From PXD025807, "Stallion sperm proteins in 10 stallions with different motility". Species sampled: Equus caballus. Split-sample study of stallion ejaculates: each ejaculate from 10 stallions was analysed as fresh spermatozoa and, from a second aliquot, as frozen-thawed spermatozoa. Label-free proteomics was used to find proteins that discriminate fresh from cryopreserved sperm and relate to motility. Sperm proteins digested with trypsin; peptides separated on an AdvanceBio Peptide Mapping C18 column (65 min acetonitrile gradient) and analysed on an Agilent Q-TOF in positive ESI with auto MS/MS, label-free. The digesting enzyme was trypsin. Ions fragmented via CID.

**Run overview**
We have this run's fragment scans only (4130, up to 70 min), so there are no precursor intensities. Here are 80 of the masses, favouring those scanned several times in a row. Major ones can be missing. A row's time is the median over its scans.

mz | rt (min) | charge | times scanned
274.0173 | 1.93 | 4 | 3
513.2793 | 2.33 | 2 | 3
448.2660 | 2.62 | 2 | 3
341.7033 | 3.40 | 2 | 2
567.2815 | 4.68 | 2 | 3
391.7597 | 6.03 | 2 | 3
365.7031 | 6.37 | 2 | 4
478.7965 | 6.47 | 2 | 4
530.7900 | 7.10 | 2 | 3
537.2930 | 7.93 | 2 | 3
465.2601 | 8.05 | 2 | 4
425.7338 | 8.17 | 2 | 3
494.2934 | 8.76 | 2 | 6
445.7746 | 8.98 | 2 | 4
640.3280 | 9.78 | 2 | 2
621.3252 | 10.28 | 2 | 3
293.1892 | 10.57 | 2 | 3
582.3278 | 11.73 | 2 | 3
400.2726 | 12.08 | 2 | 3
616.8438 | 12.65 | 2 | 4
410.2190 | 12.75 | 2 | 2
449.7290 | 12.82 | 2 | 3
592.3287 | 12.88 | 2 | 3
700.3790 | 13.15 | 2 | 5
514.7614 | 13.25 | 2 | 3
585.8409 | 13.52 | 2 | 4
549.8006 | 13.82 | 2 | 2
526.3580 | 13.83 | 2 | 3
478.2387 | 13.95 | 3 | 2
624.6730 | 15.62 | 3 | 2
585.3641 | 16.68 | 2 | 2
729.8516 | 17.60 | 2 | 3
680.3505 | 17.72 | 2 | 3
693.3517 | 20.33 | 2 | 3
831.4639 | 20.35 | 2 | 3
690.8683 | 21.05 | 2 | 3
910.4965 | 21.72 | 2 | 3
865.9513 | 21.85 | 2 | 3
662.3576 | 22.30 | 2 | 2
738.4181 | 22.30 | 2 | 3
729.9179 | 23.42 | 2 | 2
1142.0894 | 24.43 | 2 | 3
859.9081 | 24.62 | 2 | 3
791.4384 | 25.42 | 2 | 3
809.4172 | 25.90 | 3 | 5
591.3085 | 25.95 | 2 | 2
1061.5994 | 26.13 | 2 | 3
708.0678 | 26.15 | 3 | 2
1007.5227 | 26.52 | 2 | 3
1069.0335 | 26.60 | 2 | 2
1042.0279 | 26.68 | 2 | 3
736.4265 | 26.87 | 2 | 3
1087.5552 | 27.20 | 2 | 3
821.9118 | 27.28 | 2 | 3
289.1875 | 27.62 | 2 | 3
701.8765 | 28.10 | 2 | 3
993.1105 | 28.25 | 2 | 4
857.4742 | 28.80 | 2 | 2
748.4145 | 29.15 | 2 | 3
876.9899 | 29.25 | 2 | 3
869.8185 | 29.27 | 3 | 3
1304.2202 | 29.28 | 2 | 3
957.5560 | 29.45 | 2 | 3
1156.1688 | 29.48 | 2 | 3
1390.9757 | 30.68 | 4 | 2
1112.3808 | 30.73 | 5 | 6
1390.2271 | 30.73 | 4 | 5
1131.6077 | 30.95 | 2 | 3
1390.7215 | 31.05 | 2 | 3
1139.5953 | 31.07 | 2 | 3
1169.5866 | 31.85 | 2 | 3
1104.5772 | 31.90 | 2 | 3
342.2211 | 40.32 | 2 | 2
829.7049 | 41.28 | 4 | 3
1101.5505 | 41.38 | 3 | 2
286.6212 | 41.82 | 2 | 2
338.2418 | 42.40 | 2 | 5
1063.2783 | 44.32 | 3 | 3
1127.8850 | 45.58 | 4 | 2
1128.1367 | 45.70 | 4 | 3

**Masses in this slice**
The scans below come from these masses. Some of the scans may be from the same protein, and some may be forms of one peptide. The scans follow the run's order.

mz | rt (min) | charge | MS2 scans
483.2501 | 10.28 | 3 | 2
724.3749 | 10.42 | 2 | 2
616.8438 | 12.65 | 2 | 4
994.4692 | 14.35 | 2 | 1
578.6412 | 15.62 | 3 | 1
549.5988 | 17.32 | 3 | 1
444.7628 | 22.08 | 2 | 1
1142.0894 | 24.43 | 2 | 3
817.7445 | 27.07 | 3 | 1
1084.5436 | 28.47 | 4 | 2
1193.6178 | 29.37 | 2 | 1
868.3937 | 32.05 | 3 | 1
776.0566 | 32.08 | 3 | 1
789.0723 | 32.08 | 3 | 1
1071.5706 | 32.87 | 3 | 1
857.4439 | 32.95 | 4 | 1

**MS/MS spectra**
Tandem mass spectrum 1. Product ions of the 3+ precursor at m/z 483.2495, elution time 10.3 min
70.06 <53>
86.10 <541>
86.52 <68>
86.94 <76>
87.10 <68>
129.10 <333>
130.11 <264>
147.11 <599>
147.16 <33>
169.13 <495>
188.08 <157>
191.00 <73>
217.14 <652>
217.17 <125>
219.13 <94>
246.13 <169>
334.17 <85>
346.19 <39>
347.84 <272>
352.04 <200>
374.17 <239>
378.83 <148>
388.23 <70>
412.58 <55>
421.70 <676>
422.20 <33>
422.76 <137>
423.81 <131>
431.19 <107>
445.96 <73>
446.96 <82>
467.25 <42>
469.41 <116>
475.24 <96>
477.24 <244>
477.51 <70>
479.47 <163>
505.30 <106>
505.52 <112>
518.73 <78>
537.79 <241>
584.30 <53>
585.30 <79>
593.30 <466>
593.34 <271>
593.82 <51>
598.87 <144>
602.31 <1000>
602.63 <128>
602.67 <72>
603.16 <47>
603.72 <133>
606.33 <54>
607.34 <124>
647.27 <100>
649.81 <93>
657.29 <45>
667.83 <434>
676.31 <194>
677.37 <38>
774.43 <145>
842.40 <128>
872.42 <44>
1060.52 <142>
First choice: LMEGKDPATTGVTK
Confidence: secure, 99%
Explained peaks:
m/z 147.11: y(1) +K
m/z 505.30: y(5)
m/z 606.33: y(6) +T
m/z 677.37: y(7) +A
m/z 774.43: y(8) +P
m/z 537.79: y(11)++ +GKD
m/z 602.31: y(12)++ +E
m/z 667.83: y(13)++ +M
m/z 374.17: b(3) +LME
m/z 431.19: b(4) +G
m/z 842.40: b(8)
m/z 421.70: b(8)++
m/z 129.10: y(1)-H2O
m/z 872.42: y(9)-NH3
m/z 593.30: y(12)-H2O++
m/z 657.29: b(6)-NH3
m/z 217.14: a(2)
m/z 477.24: p-H2O+++
m/z 70.06: Imm-P
m/z 86.10: Imm-L/I

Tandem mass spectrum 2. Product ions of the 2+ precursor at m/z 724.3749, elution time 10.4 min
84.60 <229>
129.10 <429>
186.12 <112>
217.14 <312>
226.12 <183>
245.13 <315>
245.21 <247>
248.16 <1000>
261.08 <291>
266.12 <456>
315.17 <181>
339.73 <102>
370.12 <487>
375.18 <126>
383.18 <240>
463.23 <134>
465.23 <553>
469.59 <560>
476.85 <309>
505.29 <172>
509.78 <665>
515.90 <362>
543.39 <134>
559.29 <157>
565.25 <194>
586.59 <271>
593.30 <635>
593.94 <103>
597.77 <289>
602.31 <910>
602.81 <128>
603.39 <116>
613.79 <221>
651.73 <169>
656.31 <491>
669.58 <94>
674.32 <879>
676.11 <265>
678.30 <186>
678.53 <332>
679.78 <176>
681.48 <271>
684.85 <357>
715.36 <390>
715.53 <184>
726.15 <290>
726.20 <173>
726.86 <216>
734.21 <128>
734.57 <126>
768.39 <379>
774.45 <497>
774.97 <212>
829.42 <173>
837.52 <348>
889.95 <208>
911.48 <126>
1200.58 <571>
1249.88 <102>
First choice: LMEGKDPATTGVTK
Confidence: probable, 90%
Explained peaks:
m/z 248.16: y(2) +TK
m/z 774.45: y(8)
m/z 602.31: y(12)++
m/z 245.13: b(2) +LM
m/z 559.29: b(5) +EGK
m/z 674.32: b(6) +D
m/z 1200.58: b(12)
m/z 593.30: y(12)-H2O++
m/z 656.31: b(6)-H2O
m/z 463.23: b(9)-H2O++
m/z 217.14: a(2)
m/z 715.36: p-H2O++
m/z 315.17: internal-EGK

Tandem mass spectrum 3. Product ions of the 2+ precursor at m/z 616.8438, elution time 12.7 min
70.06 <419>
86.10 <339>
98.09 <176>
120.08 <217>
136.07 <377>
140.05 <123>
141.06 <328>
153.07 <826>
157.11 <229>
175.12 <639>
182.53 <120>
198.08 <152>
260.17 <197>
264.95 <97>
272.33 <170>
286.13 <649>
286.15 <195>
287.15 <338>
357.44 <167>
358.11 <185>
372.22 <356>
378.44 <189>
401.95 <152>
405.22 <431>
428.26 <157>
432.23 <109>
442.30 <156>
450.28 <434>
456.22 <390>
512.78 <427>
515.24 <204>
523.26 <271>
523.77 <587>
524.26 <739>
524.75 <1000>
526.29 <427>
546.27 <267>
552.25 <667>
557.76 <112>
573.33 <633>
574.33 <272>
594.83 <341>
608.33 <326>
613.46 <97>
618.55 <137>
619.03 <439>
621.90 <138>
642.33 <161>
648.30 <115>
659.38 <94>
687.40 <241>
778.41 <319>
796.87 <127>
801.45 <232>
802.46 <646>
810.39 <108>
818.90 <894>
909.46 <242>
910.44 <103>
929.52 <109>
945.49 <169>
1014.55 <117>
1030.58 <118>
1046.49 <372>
First choice: FRQNLQGTLR
Confidence: secure, 99%
Explained peaks:
m/z 175.12: y(1) +R
m/z 574.33: y(5)
m/z 687.40: y(6) +L
m/z 801.45: y(7) +N
m/z 929.52: y(8) +Q
m/z 432.23: b(3) +FRQ
m/z 546.27: b(4) +N
m/z 945.49: b(8)
m/z 157.11: y(1)-H2O
m/z 372.22: y(3)-NH3
m/z 428.26: y(4)-H2O
m/z 287.15: b(2)-NH3
m/z 642.33: b(5)-NH3
m/z 608.33: p-NH3++
m/z 86.10: Imm-L/I
m/z 120.08: Imm-F

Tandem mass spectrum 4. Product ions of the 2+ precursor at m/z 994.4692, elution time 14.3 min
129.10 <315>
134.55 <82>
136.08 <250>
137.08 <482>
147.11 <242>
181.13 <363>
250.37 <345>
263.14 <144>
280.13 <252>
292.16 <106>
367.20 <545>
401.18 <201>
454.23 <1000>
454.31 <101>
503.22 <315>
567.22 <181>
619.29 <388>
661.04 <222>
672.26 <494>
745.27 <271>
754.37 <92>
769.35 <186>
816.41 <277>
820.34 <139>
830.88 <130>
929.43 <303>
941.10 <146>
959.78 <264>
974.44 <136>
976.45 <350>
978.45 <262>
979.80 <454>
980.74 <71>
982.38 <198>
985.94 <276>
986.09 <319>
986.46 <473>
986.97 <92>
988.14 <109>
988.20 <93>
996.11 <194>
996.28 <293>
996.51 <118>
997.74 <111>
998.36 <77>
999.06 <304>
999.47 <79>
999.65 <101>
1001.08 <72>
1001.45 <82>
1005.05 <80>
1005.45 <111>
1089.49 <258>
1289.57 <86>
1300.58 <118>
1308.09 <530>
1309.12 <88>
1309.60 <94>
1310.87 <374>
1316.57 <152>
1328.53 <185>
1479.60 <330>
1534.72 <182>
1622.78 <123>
First choice: GIAGREDVTDNSGYVSGYK
Confidence: probable, 90%
Explained peaks:
m/z 147.11: y(1) +K
m/z 367.20: y(3) +GY
m/z 454.23: y(4) +S
m/z 974.44: y(9)
m/z 1089.49: y(10) +D
m/z 1534.72: b(15)
m/z 129.10: y(1)-H2O
m/z 830.88: b(17)-H2O++
m/z 985.94: p-NH3++
m/z 136.08: Imm-Y

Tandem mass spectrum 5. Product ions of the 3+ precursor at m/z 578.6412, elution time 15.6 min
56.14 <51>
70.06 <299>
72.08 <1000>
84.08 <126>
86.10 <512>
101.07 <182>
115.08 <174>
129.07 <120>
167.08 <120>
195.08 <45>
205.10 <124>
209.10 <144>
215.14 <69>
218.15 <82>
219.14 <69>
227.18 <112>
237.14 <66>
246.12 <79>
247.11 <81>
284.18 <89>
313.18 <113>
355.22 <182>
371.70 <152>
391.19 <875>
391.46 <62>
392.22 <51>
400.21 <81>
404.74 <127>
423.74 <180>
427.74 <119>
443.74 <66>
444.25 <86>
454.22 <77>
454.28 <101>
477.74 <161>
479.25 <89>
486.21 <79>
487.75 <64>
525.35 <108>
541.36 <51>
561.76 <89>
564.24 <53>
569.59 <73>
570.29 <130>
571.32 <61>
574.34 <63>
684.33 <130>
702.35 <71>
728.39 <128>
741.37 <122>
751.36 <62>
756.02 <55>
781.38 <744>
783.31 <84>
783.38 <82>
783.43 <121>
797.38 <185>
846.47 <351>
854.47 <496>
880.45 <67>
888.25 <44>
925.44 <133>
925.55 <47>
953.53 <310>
First choice: LLRDDVAAVPDDVHAK
Confidence: probable, 90%
Explained peaks:
m/z 218.15: y(2) +AK
m/z 454.28: y(4) +VH
m/z 684.33: y(6) +DD
m/z 781.38: y(7) +P
m/z 391.19: y(7)++
m/z 880.45: y(8) +V
m/z 227.18: b(2) +LL
m/z 783.43: b(7)
m/z 392.22: b(7)++
m/z 854.47: b(8) +A
m/z 427.74: b(8)++
m/z 953.53: b(9) +V
m/z 925.55: a(9)
m/z 209.10: internal-HA
m/z 564.24: internal-PDDVH
m/z 70.06: Imm-P
m/z 72.08: Imm-V
m/z 84.08: Imm-K-NH3
m/z 86.10: Imm-L/I

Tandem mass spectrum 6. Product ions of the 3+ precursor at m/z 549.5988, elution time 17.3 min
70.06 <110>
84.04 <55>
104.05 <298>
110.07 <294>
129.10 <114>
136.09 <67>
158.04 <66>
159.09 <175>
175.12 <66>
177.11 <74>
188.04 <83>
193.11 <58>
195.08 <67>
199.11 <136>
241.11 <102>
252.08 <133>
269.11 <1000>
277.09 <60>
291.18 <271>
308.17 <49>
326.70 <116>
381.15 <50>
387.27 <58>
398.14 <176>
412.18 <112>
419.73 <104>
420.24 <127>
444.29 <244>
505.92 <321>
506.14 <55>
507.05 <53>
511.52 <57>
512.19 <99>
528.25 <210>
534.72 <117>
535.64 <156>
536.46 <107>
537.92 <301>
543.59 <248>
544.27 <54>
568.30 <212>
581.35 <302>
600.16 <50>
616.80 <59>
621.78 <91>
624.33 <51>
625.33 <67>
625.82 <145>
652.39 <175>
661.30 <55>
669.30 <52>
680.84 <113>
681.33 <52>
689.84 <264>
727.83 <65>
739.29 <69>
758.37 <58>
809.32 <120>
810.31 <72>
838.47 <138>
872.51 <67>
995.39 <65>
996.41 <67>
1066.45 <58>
First choice: MHENPEAWAHGIVR
Confidence: secure, 99%
Explained peaks:
m/z 175.12: y(1) +R
m/z 387.27: y(3) +IV
m/z 444.29: y(4) +G
m/z 581.35: y(5) +H
m/z 291.18: y(5)++
m/z 652.39: y(6) +A
m/z 326.70: y(6)++
m/z 838.47: y(7) +W
m/z 419.73: y(7)++
m/z 568.30: y(10)++ +PEA
m/z 625.33: y(11)++ +N
m/z 689.84: y(12)++ +E
m/z 758.37: y(13)++ +H
m/z 505.92: y(13)+++
m/z 269.11: b(2) +MH
m/z 398.14: b(3) +E
m/z 512.19: b(4) +N
m/z 809.32: b(7) +PEA
m/z 995.39: b(8) +W
m/z 1066.45: b(9) +A
m/z 616.80: y(11)-NH3++
m/z 680.84: y(12)-H2O++
m/z 681.33: y(12)-NH3++
m/z 727.83: b(13)-H2O++
m/z 241.11: a(2)
m/z 543.59: p-H2O+++
m/z 308.17: internal-HGI
m/z 381.15: internal-HEN
m/z 70.06: Imm-P
m/z 84.04: Imm-E-H2O
m/z 104.05: Imm-M
m/z 110.07: Imm-H
m/z 159.09: Imm-W

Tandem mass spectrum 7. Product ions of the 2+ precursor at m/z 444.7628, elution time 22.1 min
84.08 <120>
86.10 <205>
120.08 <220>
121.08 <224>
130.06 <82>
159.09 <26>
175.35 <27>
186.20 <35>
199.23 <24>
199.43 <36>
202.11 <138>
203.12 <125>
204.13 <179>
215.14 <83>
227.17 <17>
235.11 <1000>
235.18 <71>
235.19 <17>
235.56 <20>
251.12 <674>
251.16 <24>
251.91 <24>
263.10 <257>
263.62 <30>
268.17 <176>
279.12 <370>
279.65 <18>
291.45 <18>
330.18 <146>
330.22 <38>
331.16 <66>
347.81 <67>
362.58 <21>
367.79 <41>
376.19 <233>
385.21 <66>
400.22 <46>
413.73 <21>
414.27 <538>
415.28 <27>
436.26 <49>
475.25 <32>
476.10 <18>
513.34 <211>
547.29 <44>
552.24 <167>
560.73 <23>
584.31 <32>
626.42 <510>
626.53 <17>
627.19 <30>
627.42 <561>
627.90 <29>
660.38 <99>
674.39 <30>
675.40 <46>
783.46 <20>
First choice: DFLVPIGK
Confidence: probable, 90%
Explained peaks:
m/z 204.13: y(2) +GK
m/z 414.27: y(4) +PI
m/z 513.34: y(5) +V
m/z 626.42: y(6) +L
m/z 263.10: b(2) +DF
m/z 376.19: b(3) +L
m/z 475.25: b(4) +V
m/z 235.11: a(2)
m/z 436.26: p-NH3++
m/z 268.17: internal-PIG
m/z 86.10: Imm-L/I
m/z 120.08: Imm-F

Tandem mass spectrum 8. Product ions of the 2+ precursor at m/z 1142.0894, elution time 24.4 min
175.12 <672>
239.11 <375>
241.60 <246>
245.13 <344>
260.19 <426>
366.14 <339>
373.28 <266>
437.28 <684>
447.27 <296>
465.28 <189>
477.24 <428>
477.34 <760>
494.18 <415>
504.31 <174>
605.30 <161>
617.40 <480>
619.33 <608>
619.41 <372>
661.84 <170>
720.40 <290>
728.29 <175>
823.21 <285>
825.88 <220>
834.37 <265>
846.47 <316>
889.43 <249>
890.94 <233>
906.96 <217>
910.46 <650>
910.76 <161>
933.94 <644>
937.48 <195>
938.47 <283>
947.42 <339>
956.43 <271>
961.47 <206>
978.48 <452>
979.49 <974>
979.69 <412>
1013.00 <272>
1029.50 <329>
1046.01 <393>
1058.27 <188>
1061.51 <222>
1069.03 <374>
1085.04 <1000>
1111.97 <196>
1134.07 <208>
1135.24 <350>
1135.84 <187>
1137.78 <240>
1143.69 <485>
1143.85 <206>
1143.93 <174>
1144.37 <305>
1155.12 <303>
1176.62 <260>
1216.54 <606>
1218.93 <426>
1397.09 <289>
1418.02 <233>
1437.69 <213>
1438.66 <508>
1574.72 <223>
First choice: IITHPNFNGNTLDNDIMLIK
Confidence: secure, 99%
Explained peaks:
m/z 260.19: y(2) +IK
m/z 373.28: y(3) +L
m/z 617.40: y(5) +IM
m/z 846.47: y(7) +ND
m/z 978.48: y(17)++
m/z 465.28: b(4)
m/z 937.48: b(8)
m/z 605.30: b(11)++ +GNT
m/z 661.84: b(12)++ +L
m/z 1437.69: b(13) +D
m/z 1069.03: b(19)++
m/z 447.27: b(4)-H2O
m/z 947.42: b(17)-NH3++
m/z 437.28: a(4)

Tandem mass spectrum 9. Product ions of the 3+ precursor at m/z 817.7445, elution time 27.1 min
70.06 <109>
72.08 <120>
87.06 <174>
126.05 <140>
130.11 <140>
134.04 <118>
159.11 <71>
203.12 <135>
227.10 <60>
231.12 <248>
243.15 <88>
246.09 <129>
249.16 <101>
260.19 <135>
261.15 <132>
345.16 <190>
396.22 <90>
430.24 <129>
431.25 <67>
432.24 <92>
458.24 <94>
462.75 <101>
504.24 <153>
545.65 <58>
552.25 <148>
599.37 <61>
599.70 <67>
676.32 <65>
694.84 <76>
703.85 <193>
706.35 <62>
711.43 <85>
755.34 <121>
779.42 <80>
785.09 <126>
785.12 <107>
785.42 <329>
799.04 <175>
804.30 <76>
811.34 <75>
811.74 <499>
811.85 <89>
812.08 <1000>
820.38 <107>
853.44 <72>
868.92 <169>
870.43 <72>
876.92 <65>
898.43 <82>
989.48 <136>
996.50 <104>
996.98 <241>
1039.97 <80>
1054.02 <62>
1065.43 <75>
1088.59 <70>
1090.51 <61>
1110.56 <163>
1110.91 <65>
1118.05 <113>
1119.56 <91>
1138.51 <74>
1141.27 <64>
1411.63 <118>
First choice: VMNLPESVVAGTHYSQDWFLR isolated at M+2
Confidence: outside chance, 20%
Close rivals: VMNLPESVVAGTHYSQ[+0.9840]DWFLR isolated at M+1, outside chance, 5%
Deamidation and a 13C precursor both add about 1 Da.
Explained peaks, assuming the first:
m/z 996.50: y(17)++
m/z 231.12: b(2) +VM
m/z 345.16: b(3) +N
m/z 458.24: b(4) +L
m/z 870.43: b(8)
m/z 203.12: a(2)
m/z 70.06: Imm-P
m/z 72.08: Imm-V
m/z 87.06: Imm-N

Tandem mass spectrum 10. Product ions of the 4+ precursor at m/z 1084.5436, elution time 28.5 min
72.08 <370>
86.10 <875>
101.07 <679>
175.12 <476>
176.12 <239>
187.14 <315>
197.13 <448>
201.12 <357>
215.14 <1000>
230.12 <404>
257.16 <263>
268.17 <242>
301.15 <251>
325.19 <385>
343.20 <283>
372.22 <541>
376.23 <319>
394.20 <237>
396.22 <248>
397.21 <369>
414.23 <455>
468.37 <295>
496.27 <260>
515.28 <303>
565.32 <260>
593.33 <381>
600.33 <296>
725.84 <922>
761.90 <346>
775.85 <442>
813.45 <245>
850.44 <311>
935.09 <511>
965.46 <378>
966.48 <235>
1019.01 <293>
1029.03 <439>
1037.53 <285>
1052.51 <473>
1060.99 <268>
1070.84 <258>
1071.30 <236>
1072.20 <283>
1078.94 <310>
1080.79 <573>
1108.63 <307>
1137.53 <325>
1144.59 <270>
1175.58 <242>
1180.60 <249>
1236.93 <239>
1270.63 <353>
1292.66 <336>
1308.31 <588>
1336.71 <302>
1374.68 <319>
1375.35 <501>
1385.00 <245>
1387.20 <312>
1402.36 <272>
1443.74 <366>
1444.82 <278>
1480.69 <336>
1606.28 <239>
First choice: no reliable match

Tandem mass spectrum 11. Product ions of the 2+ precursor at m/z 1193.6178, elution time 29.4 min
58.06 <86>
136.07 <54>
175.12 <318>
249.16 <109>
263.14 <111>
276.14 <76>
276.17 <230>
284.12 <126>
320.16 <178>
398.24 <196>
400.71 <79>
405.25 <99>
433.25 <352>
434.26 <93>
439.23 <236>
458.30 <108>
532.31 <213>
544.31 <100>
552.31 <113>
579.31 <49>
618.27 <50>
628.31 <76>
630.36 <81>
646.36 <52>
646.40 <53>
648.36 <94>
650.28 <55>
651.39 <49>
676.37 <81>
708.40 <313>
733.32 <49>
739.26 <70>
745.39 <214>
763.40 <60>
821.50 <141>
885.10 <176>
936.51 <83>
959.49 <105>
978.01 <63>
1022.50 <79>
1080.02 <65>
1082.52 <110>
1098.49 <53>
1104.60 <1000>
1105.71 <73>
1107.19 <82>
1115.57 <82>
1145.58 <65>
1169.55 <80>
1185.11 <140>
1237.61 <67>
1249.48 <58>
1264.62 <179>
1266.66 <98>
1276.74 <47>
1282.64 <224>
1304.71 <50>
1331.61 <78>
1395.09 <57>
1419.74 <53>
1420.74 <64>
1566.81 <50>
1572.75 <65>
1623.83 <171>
First choice: GVYIVGSSGFDSIPADLGVIYTR
Confidence: secure, 99%
Explained peaks:
m/z 175.12: y(1) +R
m/z 276.17: y(2) +T
m/z 439.23: y(3) +Y
m/z 552.31: y(4) +I
m/z 651.39: y(5) +V
m/z 708.40: y(6) +G
m/z 821.50: y(7) +L
m/z 936.51: y(8) +D
m/z 1104.60: y(10) +PA
m/z 1304.71: y(12) +SI
m/z 1419.74: y(13) +D
m/z 1566.81: y(14) +F
m/z 1623.83: y(15) +G
m/z 1115.57: y(21)++
m/z 320.16: b(3) +GVY
m/z 433.25: b(4) +I
m/z 532.31: b(5) +V
m/z 676.37: b(7) +GS
m/z 763.40: b(8) +S
m/z 1082.52: b(11) +GFD
m/z 1169.55: b(12) +S
m/z 1282.64: b(13) +I
m/z 745.39: b(8)-H2O
m/z 1264.62: b(13)-H2O
m/z 405.25: a(4)
m/z 1185.11: p-NH3++
m/z 263.14: internal-VY
m/z 284.12: internal-PAD
m/z 136.07: Imm-Y
m/z 1420.74: y(13) iso1

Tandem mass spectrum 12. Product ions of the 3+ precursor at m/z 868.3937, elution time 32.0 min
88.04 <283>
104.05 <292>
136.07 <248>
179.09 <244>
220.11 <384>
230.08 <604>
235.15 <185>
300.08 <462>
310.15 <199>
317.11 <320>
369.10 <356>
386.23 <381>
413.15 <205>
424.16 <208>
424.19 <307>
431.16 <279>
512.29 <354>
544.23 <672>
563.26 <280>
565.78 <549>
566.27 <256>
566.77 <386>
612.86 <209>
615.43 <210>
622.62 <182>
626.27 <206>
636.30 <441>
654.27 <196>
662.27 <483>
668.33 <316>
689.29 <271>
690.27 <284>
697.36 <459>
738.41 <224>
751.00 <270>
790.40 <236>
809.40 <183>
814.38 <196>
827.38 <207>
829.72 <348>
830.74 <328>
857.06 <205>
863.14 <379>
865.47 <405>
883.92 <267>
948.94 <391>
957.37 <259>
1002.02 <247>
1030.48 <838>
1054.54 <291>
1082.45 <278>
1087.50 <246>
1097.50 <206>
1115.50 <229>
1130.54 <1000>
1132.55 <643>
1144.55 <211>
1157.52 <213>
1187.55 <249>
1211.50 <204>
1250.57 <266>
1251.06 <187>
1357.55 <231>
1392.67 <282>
First choice: DNSNLYMIMEYVPGGEMFSHLR
Confidence: probable, 90%
Explained peaks:
m/z 512.29: y(4)
m/z 790.40: y(6) +MF
m/z 1130.54: y(10)
m/z 565.78: y(10)++
m/z 1392.67: y(12) +YV
m/z 948.94: y(16)++
m/z 1030.48: y(17)++ +Y
m/z 1187.55: y(20)++ +SNL
m/z 230.08: b(2) +DN
m/z 317.11: b(3) +S
m/z 431.16: b(4) +N
m/z 544.23: b(5) +L
m/z 1082.45: b(9)
m/z 1211.50: b(10) +E
m/z 300.08: b(3)-NH3
m/z 413.15: b(4)-H2O
m/z 689.29: b(6)-H2O
m/z 690.27: b(6)-NH3
m/z 1357.55: b(11)-NH3
m/z 88.04: a(1)
m/z 104.05: Imm-M
m/z 136.07: Imm-Y

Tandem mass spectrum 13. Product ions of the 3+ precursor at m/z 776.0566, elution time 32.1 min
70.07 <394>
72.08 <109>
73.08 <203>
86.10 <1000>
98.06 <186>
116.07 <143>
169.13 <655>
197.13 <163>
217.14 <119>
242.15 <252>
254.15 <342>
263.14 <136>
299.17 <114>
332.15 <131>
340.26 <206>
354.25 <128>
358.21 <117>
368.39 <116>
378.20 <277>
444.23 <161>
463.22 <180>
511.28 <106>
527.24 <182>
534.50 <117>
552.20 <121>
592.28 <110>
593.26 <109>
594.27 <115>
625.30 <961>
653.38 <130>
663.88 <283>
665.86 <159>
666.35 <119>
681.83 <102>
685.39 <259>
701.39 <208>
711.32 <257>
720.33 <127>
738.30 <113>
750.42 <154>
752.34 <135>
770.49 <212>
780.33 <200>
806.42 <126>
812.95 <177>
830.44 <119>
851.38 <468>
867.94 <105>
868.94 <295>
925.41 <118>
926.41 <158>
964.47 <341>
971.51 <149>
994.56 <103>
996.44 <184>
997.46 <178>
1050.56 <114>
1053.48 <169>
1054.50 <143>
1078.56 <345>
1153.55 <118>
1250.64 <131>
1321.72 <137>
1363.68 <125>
First choice: LAMQEFMILPVGAANFSEAMR
Confidence: probable, 90%
Explained peaks:
m/z 593.26: y(5)
m/z 925.41: y(8) +ANF
m/z 463.22: y(8)++
m/z 996.44: y(9) +A
m/z 1053.48: y(10) +G
m/z 527.24: y(10)++
m/z 625.30: y(12)++ +PV
m/z 681.83: y(13)++ +L
m/z 444.23: b(4)
m/z 720.33: b(6) +EF
m/z 851.38: b(7) +M
m/z 964.47: b(8) +I
m/z 868.94: y(16)-NH3++
m/z 997.46: y(18)-NH3++
m/z 254.15: internal-PVG
m/z 299.17: internal-VGAA
m/z 358.21: internal-MIL
m/z 70.07: Imm-P
m/z 72.08: Imm-V
m/z 86.10: Imm-L/I

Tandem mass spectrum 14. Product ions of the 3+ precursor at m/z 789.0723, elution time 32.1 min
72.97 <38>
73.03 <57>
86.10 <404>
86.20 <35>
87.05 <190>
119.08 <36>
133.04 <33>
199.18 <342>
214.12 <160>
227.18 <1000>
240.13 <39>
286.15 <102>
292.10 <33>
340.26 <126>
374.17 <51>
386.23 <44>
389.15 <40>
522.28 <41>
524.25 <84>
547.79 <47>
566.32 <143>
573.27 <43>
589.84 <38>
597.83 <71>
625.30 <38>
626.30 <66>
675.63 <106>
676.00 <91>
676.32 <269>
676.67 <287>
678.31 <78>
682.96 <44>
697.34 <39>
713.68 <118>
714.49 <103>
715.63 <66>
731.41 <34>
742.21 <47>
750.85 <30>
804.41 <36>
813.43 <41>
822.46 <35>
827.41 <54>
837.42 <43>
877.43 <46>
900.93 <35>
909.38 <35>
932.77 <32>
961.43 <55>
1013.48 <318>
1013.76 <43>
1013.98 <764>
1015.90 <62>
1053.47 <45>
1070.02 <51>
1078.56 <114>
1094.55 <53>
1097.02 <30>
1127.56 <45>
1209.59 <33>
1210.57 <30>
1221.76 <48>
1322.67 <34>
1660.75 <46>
First choice: LIIPEFVC[+57.0215]ALDASDEFLKER
Confidence: probable, 90%
Explained peaks:
m/z 1094.55: y(9)
m/z 547.79: y(9)++
m/z 1209.59: y(10) +D
m/z 1322.67: y(11) +L
m/z 1013.48: y(17)++
m/z 1070.02: y(18)++ +I
m/z 227.18: b(2) +LI
m/z 340.26: b(3) +I
m/z 286.15: y(2)-H2O
m/z 804.41: y(6)-NH3
m/z 199.18: a(2)
m/z 86.10: Imm-L/I

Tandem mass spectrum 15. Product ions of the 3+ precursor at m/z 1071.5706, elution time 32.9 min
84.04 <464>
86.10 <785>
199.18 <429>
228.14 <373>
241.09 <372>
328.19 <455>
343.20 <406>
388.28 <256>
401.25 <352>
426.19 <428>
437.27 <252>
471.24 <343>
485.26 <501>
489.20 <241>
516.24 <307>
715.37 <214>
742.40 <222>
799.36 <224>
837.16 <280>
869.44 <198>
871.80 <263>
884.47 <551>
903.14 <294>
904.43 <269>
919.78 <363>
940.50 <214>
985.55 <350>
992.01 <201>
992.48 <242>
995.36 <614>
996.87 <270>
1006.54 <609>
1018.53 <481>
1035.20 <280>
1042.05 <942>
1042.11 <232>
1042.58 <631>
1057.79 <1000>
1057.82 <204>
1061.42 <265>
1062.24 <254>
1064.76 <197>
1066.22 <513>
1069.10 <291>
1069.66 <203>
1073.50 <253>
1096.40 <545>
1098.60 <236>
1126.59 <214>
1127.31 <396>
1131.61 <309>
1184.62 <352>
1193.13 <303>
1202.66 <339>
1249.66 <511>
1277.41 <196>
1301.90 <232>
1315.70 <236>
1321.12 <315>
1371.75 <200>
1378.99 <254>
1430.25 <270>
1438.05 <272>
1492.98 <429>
First choice: LIEEVMIGEDKLIHFSGVALGEAC[+57.0215]TIVLR
Confidence: probable, 90%
Explained peaks:
m/z 1018.53: y(9)
m/z 1131.61: y(10) +L
m/z 1202.66: y(11) +A
m/z 1042.58: y(19)++
m/z 1193.13: y(22)++ +GED
m/z 1249.66: y(23)++ +I
m/z 485.26: b(4)
m/z 715.37: b(6) +VM
m/z 742.40: b(13)++
m/z 884.47: b(15)++ +HF
m/z 1126.59: b(21)++
m/z 1184.62: y(22)-NH3++
m/z 199.18: a(2)
m/z 471.24: internal-IEEV
m/z 489.20: internal-EEVM
m/z 84.04: Imm-E-H2O
m/z 86.10: Imm-L/I

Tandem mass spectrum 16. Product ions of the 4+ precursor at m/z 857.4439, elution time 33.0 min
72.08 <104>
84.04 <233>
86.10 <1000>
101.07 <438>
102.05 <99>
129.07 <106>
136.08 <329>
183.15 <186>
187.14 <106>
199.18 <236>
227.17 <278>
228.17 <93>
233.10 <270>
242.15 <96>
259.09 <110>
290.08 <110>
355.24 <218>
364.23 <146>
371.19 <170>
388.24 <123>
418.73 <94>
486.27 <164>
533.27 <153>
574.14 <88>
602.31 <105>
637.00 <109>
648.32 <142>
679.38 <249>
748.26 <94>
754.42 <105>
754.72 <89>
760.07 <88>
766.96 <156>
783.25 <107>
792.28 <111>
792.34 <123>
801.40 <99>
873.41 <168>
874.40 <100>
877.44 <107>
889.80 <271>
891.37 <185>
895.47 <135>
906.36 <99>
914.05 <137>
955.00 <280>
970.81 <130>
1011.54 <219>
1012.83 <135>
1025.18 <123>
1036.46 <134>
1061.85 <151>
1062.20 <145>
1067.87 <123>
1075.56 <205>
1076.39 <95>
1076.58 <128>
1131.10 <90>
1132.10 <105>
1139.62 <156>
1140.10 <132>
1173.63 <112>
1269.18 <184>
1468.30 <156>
First choice: ILQMEEEYIQQLC[+57.0215]EDIIHLKPDVVITEK
Confidence: probable, 90%
Explained peaks:
m/z 955.00: y(16)++
m/z 637.00: y(16)+++
m/z 1011.54: y(17)++ +L
m/z 1075.56: y(18)++ +Q
m/z 1139.62: y(19)++ +Q
m/z 760.07: y(19)+++
m/z 227.17: b(2) +IL
m/z 355.24: b(3) +Q
m/z 486.27: b(4) +M
m/z 873.41: b(7) +EEE
m/z 1036.46: b(8) +Y
m/z 1131.10: y(19)-NH3++
m/z 1269.18: y(21)-NH3++
m/z 199.18: a(2)
m/z 364.23: internal-IIH
m/z 72.08: Imm-V
m/z 84.04: Imm-E-H2O
m/z 86.10: Imm-L/I
m/z 101.07: Imm-Q
m/z 102.05: Imm-E
m/z 136.08: Imm-Y

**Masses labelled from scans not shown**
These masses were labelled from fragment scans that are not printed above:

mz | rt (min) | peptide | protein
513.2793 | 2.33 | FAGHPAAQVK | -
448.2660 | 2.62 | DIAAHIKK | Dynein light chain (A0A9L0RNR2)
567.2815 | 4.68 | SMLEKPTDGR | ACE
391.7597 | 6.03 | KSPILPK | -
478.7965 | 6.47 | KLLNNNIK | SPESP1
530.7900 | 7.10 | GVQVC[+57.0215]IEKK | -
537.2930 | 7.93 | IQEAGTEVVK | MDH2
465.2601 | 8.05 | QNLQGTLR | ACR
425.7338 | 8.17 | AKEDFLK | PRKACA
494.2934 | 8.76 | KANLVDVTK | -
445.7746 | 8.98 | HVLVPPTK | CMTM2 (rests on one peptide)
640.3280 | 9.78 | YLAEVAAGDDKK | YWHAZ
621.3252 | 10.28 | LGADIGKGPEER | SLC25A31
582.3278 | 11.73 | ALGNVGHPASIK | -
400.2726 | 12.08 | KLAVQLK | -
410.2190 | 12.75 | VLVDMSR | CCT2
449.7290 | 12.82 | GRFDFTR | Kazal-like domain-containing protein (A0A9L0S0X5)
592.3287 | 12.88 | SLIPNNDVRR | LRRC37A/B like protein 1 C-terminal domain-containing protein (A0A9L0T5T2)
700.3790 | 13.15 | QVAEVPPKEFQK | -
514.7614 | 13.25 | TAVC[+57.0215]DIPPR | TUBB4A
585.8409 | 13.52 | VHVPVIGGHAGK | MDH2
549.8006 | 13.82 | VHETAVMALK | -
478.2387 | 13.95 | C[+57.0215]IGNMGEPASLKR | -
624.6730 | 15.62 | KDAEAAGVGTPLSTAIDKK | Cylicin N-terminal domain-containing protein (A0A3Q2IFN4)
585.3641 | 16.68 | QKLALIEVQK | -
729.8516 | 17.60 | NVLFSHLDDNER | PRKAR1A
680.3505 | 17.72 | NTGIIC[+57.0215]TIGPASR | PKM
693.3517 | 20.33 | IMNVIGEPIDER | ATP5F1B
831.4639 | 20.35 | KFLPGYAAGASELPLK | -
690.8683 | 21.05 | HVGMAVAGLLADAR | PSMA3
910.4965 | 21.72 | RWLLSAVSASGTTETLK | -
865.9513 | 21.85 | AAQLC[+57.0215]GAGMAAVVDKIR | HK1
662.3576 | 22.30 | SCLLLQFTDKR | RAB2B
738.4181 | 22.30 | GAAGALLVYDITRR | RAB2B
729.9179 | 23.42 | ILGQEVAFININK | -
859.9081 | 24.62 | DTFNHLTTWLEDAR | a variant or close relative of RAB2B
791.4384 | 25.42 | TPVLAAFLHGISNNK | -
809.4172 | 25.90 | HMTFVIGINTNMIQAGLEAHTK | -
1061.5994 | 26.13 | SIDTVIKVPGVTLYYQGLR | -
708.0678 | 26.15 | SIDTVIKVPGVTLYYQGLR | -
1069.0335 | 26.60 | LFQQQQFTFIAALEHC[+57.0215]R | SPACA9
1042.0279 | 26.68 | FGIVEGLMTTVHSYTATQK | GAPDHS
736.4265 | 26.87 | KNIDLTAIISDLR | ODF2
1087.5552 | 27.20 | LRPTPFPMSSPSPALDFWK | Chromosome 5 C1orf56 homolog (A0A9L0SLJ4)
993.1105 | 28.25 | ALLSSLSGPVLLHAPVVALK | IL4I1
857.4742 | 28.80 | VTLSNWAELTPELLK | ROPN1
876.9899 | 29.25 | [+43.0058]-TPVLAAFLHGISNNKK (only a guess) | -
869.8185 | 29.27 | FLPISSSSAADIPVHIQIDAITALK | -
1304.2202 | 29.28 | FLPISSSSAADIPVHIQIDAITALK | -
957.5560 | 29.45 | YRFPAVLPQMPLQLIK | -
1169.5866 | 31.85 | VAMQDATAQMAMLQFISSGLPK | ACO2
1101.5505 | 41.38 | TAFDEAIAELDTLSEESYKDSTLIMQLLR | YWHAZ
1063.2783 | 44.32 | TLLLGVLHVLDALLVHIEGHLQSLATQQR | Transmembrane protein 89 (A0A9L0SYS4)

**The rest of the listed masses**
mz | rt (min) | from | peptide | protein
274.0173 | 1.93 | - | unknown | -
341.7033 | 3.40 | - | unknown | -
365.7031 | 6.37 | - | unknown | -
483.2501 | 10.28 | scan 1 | LMEGKDPATTGVTK | TPPP2
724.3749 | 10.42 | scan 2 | LMEGKDPATTGVTK | TPPP2
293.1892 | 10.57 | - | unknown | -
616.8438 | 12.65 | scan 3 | FRQNLQGTLR | ACR
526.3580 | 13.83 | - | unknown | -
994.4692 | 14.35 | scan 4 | GIAGREDVTDNSGYVSGYK | TPPP2
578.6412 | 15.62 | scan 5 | LLRDDVAAVPDDVHAK | HSPB9
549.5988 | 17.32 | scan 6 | MHENPEAWAHGIVR | NT5C1B
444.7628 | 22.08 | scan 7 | DFLVPIGK | PDHB
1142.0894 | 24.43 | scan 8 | IITHPNFNGNTLDNDIMLIK | Trypsin (P00761) of Sus scrofa, a contaminant
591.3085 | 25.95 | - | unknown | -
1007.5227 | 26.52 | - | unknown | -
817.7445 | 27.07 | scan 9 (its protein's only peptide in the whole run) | VMNLPESVVAGTHYSQDWFLR isolated at M+2 (only a guess) | AK7, if the peptide is right (rests on one peptide)
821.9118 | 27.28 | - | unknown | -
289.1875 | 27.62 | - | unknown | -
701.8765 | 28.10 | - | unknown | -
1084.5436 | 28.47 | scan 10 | unknown | -
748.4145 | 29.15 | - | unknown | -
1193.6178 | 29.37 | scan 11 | GVYIVGSSGFDSIPADLGVIYTR | SCCPDH
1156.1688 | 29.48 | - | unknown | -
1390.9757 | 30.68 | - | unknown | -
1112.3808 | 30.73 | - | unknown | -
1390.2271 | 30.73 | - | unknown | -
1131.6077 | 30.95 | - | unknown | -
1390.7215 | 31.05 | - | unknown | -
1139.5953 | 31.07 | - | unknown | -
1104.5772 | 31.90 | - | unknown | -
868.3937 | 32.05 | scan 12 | DNSNLYMIMEYVPGGEMFSHLR | PRKACA
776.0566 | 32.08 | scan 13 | LAMQEFMILPVGAANFSEAMR | ENO1
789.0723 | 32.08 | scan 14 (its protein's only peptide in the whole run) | LIIPEFVC[+57.0215]ALDASDEFLKER | AK7 (rests on one peptide)
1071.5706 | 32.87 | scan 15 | LIEEVMIGEDKLIHFSGVALGEAC[+57.0215]TIVLR | CCT2
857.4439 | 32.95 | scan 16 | ILQMEEEYIQQLC[+57.0215]EDIIHLKPDVVITEK | CCT3
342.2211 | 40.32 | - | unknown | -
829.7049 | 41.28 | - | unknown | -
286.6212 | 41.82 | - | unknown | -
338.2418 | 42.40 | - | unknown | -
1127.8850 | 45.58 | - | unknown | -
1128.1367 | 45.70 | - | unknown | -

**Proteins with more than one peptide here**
- Scans 1, 2 and 4: 2 peptides of Tubulin polymerization promoting protein family member 2 (TPPP2, A0A9L0TT02). These scans cover residues 97-110 and 142-160 of its 171 residues.